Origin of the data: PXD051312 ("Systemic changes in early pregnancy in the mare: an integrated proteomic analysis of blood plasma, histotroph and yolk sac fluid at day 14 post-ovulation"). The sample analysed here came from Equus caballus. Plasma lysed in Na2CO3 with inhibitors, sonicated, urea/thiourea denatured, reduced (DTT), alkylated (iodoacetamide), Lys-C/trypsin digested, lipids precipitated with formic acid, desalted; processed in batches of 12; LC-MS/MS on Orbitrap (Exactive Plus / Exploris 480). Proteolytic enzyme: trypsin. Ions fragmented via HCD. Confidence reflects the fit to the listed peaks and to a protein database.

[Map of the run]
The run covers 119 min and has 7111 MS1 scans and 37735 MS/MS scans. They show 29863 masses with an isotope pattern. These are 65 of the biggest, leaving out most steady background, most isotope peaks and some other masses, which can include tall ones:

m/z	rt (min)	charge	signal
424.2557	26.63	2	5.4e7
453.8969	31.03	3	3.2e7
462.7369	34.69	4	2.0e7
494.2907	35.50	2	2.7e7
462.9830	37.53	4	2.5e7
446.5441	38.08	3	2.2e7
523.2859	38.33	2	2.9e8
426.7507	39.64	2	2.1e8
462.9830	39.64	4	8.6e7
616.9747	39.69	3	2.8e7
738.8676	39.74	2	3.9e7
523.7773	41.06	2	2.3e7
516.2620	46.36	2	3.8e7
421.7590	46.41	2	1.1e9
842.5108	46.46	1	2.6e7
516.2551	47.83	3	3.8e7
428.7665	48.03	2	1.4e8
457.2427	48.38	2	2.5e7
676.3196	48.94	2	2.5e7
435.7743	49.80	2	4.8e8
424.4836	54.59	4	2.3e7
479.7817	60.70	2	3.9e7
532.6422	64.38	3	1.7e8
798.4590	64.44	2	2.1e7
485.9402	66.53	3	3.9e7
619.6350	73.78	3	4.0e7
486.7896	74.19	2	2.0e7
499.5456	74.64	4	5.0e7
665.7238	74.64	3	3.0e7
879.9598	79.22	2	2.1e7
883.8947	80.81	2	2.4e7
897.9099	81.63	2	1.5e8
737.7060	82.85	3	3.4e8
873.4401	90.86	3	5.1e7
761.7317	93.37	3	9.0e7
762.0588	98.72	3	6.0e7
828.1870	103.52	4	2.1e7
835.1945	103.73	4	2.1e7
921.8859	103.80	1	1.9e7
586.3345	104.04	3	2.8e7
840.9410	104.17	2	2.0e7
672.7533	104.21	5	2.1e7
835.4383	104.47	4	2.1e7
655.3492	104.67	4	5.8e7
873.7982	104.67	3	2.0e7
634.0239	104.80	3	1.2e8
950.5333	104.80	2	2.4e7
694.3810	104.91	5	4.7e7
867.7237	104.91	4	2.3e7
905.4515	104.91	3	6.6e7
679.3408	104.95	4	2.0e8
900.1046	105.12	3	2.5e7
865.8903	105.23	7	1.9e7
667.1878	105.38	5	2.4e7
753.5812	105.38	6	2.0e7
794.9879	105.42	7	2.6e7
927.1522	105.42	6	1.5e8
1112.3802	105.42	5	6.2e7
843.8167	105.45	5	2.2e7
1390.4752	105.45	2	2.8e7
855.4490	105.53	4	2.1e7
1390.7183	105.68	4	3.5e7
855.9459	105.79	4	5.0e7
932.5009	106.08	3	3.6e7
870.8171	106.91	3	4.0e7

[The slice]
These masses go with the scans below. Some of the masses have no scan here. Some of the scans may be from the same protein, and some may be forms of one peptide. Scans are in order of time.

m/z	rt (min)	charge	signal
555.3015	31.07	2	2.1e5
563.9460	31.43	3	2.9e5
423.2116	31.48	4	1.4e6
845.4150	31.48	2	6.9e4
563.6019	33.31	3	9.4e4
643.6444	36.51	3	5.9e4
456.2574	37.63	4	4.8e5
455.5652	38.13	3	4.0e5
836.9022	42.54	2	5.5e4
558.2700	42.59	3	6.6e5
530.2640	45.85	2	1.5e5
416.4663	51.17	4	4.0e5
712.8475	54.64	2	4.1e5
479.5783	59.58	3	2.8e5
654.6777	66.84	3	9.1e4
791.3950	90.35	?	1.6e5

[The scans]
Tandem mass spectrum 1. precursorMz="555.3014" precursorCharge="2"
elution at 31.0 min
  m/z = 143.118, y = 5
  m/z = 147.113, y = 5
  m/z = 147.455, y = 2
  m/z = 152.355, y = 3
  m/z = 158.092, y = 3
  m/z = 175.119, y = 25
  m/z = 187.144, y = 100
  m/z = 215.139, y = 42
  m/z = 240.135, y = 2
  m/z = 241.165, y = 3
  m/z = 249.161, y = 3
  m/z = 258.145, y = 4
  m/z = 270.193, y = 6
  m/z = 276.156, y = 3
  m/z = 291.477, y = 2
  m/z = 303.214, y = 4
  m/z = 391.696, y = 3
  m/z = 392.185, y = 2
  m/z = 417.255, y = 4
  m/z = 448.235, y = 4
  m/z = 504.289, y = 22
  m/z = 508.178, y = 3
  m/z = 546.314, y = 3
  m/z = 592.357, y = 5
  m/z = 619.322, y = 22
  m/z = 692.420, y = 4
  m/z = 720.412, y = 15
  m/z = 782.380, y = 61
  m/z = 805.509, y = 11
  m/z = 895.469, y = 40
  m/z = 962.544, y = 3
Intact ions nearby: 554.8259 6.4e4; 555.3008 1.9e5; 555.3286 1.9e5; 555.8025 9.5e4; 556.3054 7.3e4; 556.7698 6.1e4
Peak labels:
| m/z | ion |
|---|---|
| 158.092 | y1-NH3 |
| 175.119 | y1 |
| 187.144 | a2 |
| 215.139 | b2 |
| 303.214 | y2 |
| 391.696 | y6++ |
| 417.255 | y3 |
| 448.235 | y7++ |
| 619.322 | y5 |
| 782.380 | y6 |
| 895.469 | y7 |
Sequence: TLIYSN[+0.9840]NKR (confidence 90%); alternatively TLIYSNN[+0.9840]KR (confidence 5%)
Protein: a variant or close relative of Immmunoglobulin lambda light chain variable region (IGL, A0A0A1E6I5)

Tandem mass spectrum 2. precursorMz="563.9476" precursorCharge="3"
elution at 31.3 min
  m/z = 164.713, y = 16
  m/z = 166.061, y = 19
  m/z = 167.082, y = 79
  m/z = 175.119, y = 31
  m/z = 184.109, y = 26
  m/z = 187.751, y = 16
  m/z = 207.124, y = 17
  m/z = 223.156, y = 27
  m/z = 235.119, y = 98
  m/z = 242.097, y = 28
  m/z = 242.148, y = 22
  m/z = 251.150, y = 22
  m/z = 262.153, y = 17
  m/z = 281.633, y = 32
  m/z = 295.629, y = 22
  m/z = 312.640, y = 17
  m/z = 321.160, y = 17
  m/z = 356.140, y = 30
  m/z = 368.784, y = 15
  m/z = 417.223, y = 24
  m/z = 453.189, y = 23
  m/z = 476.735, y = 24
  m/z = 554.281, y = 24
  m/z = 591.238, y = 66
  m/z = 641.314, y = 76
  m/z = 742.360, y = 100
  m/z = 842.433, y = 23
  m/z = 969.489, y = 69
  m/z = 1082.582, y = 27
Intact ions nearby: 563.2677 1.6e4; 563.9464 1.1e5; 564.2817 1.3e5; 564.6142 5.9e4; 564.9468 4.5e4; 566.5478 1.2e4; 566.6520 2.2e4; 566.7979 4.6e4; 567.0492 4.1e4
Peak labels:
| m/z | ion |
|---|---|
| 175.119 | y1 |
| 207.124 | internal-PH-CO |
| 223.156 | internal-HI-CO |
| 235.119 | internal-PH |
| 242.097 | b2-H2O |
| 251.150 | internal-HI |
| 295.629 | b5-H2O++ |
| 321.160 | y5++ |
| 356.140 | b3-H2O |
| 417.223 | y3 |
| 453.189 | b4-H2O |
| 476.735 | y8-NH3++ |
| 554.281 | y4 |
| 591.238 | b5-NH3 |
| 641.314 | y5 |
| 742.360 | y6 |
| 969.489 | y8 |
| 1082.582 | y9 |
Sequence: QMNPHIQVTSHQNR (confidence 99%)
Protein: Ubiquitin-like modifier-activating enzyme 1 (UBA1, A0A9L0SGW6)

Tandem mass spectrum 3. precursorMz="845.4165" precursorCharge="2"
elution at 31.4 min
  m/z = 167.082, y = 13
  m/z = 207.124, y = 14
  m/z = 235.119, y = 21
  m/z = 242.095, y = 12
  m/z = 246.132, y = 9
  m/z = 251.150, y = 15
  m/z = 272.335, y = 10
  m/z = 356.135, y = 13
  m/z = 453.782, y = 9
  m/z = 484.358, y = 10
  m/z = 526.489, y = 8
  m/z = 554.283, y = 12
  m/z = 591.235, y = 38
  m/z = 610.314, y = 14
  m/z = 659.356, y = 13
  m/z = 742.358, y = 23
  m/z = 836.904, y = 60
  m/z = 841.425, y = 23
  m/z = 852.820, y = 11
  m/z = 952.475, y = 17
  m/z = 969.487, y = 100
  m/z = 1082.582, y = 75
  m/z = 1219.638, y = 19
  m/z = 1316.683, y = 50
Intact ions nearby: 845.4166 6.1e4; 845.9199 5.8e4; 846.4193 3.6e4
Same neutral mass as scan 2, in a different charge state and at about the same time. The peaks in common include scan 2's y4, y6, y8 and y9.
Peak labels:
| m/z | ion |
|---|---|
| 207.124 | internal-PH-CO |
| 235.119 | internal-PH |
| 242.095 | b2-H2O |
| 251.150 | internal-HI |
| 356.135 | b3-H2O |
| 554.283 | y4 |
| 591.235 | b5-NH3 |
| 610.314 | y10++ |
| 742.358 | y6 |
| 836.904 | precursor-NH3++ |
| 841.425 | y7 |
| 952.475 | y8-NH3 |
| 969.487 | y8 |
| 1082.582 | y9 |
| 1219.638 | y10 |
| 1316.683 | y11 |
Sequence: QMNPHIQVTSHQNR (confidence 99%)
Protein: Ubiquitin-like modifier-activating enzyme 1 (UBA1, A0A9L0SGW6)

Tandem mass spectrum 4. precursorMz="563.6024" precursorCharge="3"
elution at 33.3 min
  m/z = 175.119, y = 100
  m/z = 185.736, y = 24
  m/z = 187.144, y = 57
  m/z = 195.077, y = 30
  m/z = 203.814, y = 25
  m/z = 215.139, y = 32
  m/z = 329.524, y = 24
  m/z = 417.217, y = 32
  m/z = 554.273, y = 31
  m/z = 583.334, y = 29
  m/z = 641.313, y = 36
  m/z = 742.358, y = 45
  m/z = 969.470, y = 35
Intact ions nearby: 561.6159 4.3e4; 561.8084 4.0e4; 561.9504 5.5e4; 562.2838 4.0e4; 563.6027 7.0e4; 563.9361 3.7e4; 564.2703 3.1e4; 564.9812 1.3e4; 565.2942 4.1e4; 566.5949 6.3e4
Against scan 3, this peptide measures about 1.03 Da lighter. The peaks in common include that scan's y4, y6 and y8.
Peak labels:
| m/z | ion |
|---|---|
| 175.119 | y1 |
| 195.077 | b2-CH4SO |
| 417.217 | y3 |
| 554.273 | y4 |
| 641.313 | y5 |
| 742.358 | y6 |
| 969.470 | y8 |
Sequence: [-17.0265]-QM[+15.9949]NPHIQVTSHQNR (confidence 90%)
Protein: Ubiquitin-like modifier-activating enzyme 1 (UBA1, A0A9L0SGW6)

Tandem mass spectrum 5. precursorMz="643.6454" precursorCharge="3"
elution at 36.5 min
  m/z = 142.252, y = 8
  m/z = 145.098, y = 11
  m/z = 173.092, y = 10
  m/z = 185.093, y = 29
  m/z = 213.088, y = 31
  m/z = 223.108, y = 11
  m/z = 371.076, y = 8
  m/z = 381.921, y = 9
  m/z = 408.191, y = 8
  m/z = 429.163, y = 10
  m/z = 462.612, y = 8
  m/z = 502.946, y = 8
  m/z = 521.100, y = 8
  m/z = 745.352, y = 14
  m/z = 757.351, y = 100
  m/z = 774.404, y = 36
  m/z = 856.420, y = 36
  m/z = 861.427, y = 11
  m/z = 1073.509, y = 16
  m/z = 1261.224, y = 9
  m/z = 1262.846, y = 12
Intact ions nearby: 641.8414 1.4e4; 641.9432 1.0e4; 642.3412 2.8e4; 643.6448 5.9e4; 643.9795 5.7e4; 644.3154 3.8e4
Peak labels:
| m/z | ion |
|---|---|
| 145.098 | a2 |
| 173.092 | b2 |
| 185.093 | internal-SP |
| 213.088 | internal-PD |
| 757.351 | b7 |
| 774.404 | y8 |
| 856.420 | b8 |
| 861.427 | y9 |
| 1073.509 | y11 |
Sequence: TASRPEDVPDSPSGTTSPK (confidence 90%)
Protein: Capping protein regulator and myosin 1 linker 1 (CARMIL1, A0A5F5PXL8)

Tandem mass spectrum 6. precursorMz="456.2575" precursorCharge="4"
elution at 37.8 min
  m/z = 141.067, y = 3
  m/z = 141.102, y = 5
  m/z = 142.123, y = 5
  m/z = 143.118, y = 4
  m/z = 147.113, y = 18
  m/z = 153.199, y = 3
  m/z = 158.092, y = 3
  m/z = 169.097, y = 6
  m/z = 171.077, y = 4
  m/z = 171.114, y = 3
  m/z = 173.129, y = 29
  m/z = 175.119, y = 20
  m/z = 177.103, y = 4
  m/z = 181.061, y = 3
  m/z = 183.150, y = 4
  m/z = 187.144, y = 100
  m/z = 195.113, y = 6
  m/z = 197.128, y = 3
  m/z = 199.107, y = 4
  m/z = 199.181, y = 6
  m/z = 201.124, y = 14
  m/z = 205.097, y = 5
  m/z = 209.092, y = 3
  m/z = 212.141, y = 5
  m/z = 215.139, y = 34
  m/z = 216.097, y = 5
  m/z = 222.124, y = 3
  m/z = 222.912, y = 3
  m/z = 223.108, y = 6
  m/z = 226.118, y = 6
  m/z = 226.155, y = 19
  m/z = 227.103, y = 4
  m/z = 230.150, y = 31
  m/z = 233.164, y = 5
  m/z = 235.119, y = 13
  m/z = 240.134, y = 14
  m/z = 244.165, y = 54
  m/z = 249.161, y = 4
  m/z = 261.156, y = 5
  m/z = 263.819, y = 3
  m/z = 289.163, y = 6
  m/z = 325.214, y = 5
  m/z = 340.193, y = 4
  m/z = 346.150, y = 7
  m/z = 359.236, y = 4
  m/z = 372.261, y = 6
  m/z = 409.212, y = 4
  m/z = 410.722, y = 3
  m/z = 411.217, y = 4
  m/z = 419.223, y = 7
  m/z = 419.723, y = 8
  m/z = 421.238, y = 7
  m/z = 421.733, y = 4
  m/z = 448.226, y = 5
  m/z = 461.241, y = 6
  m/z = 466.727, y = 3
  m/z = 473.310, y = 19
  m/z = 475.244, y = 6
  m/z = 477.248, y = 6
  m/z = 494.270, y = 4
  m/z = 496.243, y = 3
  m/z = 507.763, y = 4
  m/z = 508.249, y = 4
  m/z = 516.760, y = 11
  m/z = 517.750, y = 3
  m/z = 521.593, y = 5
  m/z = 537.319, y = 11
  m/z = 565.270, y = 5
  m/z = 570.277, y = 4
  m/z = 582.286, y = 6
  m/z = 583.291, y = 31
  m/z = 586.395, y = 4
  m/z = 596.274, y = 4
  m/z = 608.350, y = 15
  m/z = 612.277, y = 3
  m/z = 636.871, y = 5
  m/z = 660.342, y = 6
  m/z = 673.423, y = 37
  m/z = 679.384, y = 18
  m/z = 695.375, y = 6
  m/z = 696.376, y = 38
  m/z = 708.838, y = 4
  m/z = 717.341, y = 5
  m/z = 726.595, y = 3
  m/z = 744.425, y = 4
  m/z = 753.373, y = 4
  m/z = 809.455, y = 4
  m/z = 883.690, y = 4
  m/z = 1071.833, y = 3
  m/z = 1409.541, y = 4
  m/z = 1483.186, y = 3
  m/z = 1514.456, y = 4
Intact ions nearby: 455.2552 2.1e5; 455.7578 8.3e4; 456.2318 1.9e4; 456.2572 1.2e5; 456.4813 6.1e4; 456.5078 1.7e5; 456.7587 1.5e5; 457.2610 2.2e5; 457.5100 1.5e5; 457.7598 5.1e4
Peak labels:
| m/z | ion |
|---|---|
| 147.113 | y1 |
| 226.155 | y2-H2O |
| 235.119 | b2 |
| 244.165 | y2 |
| 346.150 | b3-H2O |
| 372.261 | y3 |
| 411.217 | b7++ |
| 466.727 | b8-NH3++ |
| 473.310 | y4 |
| 475.244 | b8++ |
| 477.248 | b4 |
| 516.760 | b9-H2O++ |
| 586.395 | y5 |
| 673.423 | y6 |
Sequence: HPELKESQTVSITKPK (confidence 99%)
Protein: Ig-like domain-containing protein (A0A9L0SDG9)

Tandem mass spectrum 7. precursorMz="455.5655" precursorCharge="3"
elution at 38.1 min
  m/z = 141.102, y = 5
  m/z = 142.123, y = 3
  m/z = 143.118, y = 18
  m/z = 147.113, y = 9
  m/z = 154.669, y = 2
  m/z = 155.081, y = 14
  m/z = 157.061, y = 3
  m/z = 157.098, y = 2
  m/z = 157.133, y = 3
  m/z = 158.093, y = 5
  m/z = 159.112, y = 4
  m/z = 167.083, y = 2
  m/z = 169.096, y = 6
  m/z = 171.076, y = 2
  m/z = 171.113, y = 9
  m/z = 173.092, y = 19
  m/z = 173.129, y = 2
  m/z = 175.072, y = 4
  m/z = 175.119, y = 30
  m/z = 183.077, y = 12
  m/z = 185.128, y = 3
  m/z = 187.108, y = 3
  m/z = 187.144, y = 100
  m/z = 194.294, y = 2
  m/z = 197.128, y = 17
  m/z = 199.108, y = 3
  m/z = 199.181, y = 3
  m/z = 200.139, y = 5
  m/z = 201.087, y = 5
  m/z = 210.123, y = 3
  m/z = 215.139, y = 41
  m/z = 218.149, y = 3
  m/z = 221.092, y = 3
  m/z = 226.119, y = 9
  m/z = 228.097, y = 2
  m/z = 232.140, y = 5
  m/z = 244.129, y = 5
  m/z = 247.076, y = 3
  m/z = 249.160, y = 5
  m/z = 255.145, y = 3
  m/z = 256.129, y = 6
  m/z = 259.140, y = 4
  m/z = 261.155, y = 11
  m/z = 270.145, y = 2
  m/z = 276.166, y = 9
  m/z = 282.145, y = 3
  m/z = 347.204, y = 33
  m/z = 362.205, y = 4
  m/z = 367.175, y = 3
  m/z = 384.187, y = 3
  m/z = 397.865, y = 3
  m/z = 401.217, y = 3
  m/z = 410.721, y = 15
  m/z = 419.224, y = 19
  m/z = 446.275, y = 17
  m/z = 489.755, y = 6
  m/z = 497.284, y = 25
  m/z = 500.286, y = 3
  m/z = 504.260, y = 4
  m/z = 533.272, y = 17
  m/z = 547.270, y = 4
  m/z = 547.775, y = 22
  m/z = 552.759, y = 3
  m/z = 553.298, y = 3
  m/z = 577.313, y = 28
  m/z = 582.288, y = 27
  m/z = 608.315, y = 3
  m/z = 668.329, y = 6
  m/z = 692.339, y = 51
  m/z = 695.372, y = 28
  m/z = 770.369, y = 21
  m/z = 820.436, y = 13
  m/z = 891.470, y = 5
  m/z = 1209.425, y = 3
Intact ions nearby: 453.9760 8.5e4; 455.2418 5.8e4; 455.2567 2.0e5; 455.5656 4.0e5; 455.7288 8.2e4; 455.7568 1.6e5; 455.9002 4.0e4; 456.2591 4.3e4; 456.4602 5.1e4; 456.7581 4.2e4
Peak labels:
| m/z | ion |
|---|---|
| 158.093 | y1-NH3 |
| 173.092 | a2 |
| 175.119 | y1 |
| 183.077 | b2-H2O |
| 201.087 | b2 |
| 259.140 | y2-NH3 |
| 276.166 | y2 |
| 282.145 | b3-H2O |
| 347.204 | y3 |
| 410.721 | y7++ |
| 446.275 | y4 |
| 489.755 | y9++ |
| 533.272 | y10++ |
| 577.313 | y5 |
| 692.339 | y6 |
| 770.369 | b8-H2O |
| 820.436 | y7 |
| 891.470 | y8 |
Sequence: EAVSSAKDMVATR (confidence 99%)
Protein: Perilipin 3 (PLIN3, A0A9L0SRM1)

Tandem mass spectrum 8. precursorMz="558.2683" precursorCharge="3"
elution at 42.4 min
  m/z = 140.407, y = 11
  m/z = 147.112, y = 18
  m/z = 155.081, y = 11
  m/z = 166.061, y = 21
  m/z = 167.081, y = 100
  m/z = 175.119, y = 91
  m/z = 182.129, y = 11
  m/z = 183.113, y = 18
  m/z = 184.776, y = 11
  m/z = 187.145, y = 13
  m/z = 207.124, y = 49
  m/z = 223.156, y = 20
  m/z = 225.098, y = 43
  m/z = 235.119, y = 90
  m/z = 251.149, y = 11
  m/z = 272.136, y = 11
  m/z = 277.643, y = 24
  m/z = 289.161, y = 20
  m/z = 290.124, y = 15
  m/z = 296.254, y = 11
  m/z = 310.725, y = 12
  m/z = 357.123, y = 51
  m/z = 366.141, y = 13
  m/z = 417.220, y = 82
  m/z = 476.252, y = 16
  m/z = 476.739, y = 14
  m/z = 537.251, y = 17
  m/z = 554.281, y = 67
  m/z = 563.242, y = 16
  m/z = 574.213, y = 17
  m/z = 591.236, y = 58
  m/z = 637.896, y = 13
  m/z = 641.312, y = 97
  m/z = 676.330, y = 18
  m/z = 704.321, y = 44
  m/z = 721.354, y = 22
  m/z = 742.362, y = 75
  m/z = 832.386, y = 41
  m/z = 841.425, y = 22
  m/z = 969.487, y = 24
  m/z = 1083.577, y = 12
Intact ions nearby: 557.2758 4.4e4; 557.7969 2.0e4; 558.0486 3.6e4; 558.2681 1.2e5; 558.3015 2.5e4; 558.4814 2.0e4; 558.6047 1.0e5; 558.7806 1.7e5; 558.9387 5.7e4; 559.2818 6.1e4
Compared with scan 4, this peptide measures about 16.00 Da lighter. Recurring here: scan 4's y1, y3, y4, y5, y6 and y8.
Peak labels:
| m/z | ion |
|---|---|
| 175.119 | y1 |
| 207.124 | internal-PH-CO |
| 223.156 | internal-HI-CO |
| 225.098 | internal-SH |
| 235.119 | internal-PH |
| 251.149 | internal-HI |
| 272.136 | y2-NH3 |
| 277.643 | y4++ |
| 289.161 | y2 |
| 357.123 | b3 |
| 417.220 | y3 |
| 476.739 | y8-NH3++ |
| 537.251 | y4-NH3 |
| 554.281 | y4 |
| 563.242 | a5 |
| 574.213 | b5-NH3 |
| 591.236 | b5 |
| 641.312 | y5 |
| 704.321 | b6 |
| 742.362 | y6 |
| 832.386 | b7 |
| 841.425 | y7 |
| 969.487 | y8 |
Sequence: [-17.0265]-QMNPHIQVTSHQNR (confidence 99%)
Protein: Ubiquitin-like modifier-activating enzyme 1 (UBA1, A0A9L0SGW6)

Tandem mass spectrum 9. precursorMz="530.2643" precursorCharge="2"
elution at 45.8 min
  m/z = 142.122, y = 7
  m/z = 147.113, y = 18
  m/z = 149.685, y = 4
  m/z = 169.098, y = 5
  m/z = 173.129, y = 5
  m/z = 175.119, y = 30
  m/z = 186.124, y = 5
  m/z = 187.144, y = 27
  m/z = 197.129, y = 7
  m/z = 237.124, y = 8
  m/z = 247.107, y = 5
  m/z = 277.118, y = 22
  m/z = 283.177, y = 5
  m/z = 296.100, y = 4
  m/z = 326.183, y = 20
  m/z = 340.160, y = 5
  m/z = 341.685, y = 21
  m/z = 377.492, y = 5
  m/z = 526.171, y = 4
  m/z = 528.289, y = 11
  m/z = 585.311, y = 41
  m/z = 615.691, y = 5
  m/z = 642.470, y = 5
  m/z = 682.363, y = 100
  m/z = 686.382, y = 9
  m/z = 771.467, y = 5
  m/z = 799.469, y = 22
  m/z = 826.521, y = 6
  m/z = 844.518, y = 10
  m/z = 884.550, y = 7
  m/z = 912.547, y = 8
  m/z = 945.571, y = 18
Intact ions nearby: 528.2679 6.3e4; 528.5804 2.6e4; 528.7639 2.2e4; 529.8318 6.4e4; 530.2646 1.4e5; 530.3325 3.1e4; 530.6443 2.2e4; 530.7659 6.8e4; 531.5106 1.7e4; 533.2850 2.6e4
Peak labels:
| m/z | ion |
|---|---|
| 169.098 | internal-AP |
| 175.119 | y1 |
| 277.118 | b2 |
| 326.183 | y3-NH3 |
| 340.160 | internal-PGGGA |
| 341.685 | y8++ |
| 528.289 | y6 |
| 585.311 | y7 |
| 682.363 | y8 |
Sequence: [+42.0106]-AYTPGGGAPAR (confidence 99%)
Protein: Copine-2 (CPNE2, A0A9L0SJC9)

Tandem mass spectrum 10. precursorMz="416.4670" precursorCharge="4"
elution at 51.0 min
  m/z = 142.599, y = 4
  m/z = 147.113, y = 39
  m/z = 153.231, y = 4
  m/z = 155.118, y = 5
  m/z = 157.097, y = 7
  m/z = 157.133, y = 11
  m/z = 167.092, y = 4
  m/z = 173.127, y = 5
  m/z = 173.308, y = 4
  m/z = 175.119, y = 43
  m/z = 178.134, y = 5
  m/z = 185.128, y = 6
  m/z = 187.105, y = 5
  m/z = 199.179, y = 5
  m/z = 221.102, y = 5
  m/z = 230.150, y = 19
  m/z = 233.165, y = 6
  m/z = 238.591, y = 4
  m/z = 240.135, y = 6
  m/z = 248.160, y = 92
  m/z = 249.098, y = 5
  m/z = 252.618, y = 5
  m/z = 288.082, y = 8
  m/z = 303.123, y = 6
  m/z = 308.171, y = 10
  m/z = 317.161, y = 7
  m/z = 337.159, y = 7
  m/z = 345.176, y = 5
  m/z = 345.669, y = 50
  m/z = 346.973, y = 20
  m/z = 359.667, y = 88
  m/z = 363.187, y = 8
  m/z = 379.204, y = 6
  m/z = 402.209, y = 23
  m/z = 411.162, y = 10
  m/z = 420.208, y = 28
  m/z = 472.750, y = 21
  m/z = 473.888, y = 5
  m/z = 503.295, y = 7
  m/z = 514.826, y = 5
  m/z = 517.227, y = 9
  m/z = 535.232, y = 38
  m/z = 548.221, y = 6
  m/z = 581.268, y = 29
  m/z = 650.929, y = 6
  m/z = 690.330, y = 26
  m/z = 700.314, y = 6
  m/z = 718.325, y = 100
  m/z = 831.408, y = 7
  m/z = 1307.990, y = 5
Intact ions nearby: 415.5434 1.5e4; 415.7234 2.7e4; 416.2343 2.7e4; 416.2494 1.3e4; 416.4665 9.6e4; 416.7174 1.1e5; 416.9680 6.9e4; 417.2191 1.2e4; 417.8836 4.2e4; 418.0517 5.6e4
Peak labels:
| m/z | ion |
|---|---|
| 147.113 | y1 |
| 157.133 | internal-IA-CO |
| 185.128 | internal-IA |
| 230.150 | y2-H2O |
| 248.160 | y2 |
| 288.082 | internal-DGD |
| 308.171 | b3 |
| 345.176 | y3-H2O |
| 359.667 | b7++ |
| 363.187 | y3 |
| 379.204 | b4 |
| 411.162 | internal-HASD |
| 420.208 | y4 |
| 472.750 | b9++ |
| 517.227 | y5-H2O |
| 535.232 | y5 |
| 581.268 | b6 |
| 690.330 | a7 |
| 700.314 | b7-H2O |
| 718.325 | b7 |
| 831.408 | b8 |
Sequence: LGHASDHIIALDGDTK (confidence 75%); alternatively none of these (confidence 25%)

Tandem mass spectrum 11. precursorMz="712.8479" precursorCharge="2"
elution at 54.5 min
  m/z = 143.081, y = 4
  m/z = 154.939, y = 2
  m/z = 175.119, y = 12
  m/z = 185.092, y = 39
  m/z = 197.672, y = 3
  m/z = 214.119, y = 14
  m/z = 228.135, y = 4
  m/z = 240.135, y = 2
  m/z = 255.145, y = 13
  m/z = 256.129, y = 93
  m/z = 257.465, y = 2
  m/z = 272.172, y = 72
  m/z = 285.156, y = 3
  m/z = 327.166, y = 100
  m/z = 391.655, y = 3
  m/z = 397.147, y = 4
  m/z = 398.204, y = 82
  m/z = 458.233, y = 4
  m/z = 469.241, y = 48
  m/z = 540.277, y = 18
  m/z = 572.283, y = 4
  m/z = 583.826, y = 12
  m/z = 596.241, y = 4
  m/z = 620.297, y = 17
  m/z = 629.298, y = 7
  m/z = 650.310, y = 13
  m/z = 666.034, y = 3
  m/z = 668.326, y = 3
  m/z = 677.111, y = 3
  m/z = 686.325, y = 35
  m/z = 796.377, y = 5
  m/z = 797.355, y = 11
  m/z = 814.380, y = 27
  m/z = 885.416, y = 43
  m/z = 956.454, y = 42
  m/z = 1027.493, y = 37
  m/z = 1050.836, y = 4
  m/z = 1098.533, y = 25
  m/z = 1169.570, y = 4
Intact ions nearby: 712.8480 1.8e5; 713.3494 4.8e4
Peak labels:
| m/z | ion |
|---|---|
| 143.081 | internal-AA |
| 175.119 | y1 |
| 185.092 | b2 |
| 214.119 | internal-AAA |
| 228.135 | a3 |
| 255.145 | y2-NH3 |
| 256.129 | b3 |
| 272.172 | y2 |
| 285.156 | internal-AAAA |
| 327.166 | b4 |
| 398.204 | b5 |
| 458.233 | y4 |
| 469.241 | b6 |
| 540.277 | b7 |
| 572.283 | y6 |
| 629.298 | y7 |
| 686.325 | y8 |
| 796.377 | y9-H2O |
| 797.355 | y9-NH3 |
| 814.380 | y9 |
| 885.416 | y10 |
| 956.454 | y11 |
| 1027.493 | y12 |
| 1098.533 | y13 |
| 1169.570 | y14 |
Sequence: [+42.0106]-AAAAAAAAQGGGGGEPR (confidence 99%)
Protein: Mitogen-activated protein kinase (MAPK3, F7C0M6)

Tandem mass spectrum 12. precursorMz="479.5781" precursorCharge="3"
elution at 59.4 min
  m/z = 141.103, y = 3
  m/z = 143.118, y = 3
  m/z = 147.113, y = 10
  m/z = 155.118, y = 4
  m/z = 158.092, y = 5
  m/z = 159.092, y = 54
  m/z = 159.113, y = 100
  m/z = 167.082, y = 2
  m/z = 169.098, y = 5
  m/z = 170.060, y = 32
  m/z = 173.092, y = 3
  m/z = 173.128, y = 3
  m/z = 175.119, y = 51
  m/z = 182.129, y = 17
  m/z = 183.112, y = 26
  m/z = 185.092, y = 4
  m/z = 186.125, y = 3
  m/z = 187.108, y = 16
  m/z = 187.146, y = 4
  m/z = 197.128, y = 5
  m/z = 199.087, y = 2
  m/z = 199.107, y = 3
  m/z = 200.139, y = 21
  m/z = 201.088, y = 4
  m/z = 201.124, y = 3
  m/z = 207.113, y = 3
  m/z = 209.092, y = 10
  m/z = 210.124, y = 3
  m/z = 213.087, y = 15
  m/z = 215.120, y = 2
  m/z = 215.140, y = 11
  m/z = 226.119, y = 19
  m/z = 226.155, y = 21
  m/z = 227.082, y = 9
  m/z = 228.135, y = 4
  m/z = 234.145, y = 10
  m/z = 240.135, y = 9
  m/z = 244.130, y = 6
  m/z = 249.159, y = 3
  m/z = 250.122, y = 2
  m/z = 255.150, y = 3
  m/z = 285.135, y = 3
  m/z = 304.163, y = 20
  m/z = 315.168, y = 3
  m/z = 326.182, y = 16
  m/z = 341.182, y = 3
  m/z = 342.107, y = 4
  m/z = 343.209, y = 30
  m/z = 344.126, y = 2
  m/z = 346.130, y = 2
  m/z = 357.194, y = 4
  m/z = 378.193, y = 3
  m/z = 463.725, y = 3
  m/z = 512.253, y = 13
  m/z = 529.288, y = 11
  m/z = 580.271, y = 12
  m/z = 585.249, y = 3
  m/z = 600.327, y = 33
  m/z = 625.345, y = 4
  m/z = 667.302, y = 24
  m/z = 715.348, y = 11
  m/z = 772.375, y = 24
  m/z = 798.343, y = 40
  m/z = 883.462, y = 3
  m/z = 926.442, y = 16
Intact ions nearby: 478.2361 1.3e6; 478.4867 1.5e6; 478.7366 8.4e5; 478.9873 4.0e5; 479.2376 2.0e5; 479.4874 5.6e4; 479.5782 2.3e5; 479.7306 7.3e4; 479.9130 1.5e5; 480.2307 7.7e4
Peak labels:
| m/z | ion |
|---|---|
| 158.092 | y1-NH3 |
| 159.113 | a2 |
| 169.098 | b2-H2O |
| 175.119 | y1 |
| 187.108 | b2 |
| 304.163 | y2 |
| 315.168 | b3 |
| 357.194 | internal-PKM |
| 463.725 | y7++ |
| 512.253 | y8++ |
| 580.271 | y4 |
| 667.302 | y5 |
| 798.343 | y6 |
| 926.442 | y7 |
Sequence: SVQVPKMSFEER (confidence 99%)
Protein: Serpin family A member 3 (SERPINA3, F6ZLR1)

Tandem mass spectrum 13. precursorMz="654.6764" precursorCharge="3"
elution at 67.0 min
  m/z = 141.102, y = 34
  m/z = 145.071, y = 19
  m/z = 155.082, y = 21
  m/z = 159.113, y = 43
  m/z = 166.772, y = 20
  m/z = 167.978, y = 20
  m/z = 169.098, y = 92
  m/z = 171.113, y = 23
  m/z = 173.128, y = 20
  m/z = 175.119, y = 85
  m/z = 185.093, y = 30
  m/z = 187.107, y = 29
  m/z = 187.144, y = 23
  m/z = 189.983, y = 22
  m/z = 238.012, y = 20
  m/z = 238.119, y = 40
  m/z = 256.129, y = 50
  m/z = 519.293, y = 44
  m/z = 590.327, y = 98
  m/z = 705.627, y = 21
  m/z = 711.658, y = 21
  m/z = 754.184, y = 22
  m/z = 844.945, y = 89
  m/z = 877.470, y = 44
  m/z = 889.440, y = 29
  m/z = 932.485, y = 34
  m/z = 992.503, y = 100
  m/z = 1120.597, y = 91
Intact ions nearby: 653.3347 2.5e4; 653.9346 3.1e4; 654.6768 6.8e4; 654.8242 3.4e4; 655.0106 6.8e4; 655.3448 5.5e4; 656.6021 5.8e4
Peak labels:
| m/z | ion |
|---|---|
| 159.113 | a2 |
| 169.098 | b2-H2O |
| 175.119 | y1 |
| 185.093 | internal-SP |
| 187.107 | b2 |
| 256.129 | b3-H2O |
| 519.293 | y5 |
| 590.327 | y6 |
| 844.945 | y17++ |
| 877.470 | y9 |
| 992.503 | y10 |
| 1120.597 | y11 |
Sequence: VSSPAADTLKDSSLAGSLSR (confidence 90%)
Protein: Transforming acidic coiled-coil containing protein 2 (TACC2, A0A3Q2HTI7)

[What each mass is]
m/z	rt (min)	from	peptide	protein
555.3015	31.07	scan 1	TLIYSN[+0.9840]NKR (site uncertain)	a variant or close relative of IGL
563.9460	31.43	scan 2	QMNPHIQVTSHQNR	UBA1
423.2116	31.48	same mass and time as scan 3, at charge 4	QMNPHIQVTSHQNR	UBA1
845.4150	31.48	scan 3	QMNPHIQVTSHQNR	UBA1
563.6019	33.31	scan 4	[-17.0265]-QM[+15.9949]NPHIQVTSHQNR	UBA1
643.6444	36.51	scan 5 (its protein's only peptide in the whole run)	TASRPEDVPDSPSGTTSPK	CARMIL1 (rests on one peptide)
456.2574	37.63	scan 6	HPELKESQTVSITKPK	Ig-like domain-containing protein (A0A9L0SDG9)
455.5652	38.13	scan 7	EAVSSAKDMVATR	PLIN3
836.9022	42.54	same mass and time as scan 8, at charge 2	[-17.0265]-QMNPHIQVTSHQNR	UBA1
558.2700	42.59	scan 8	[-17.0265]-QMNPHIQVTSHQNR	UBA1
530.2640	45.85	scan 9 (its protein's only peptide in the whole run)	[+42.0106]-AYTPGGGAPAR	CPNE2 (rests on one peptide)
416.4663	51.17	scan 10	LGHASDHIIALDGDTK (uncertain)	-
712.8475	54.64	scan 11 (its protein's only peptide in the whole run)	[+42.0106]-AAAAAAAAQGGGGGEPR	MAPK3 (rests on one peptide)
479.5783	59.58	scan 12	SVQVPKMSFEER	SERPINA3
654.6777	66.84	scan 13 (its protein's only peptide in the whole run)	VSSPAADTLKDSSLAGSLSR	TACC2 (rests on one peptide)
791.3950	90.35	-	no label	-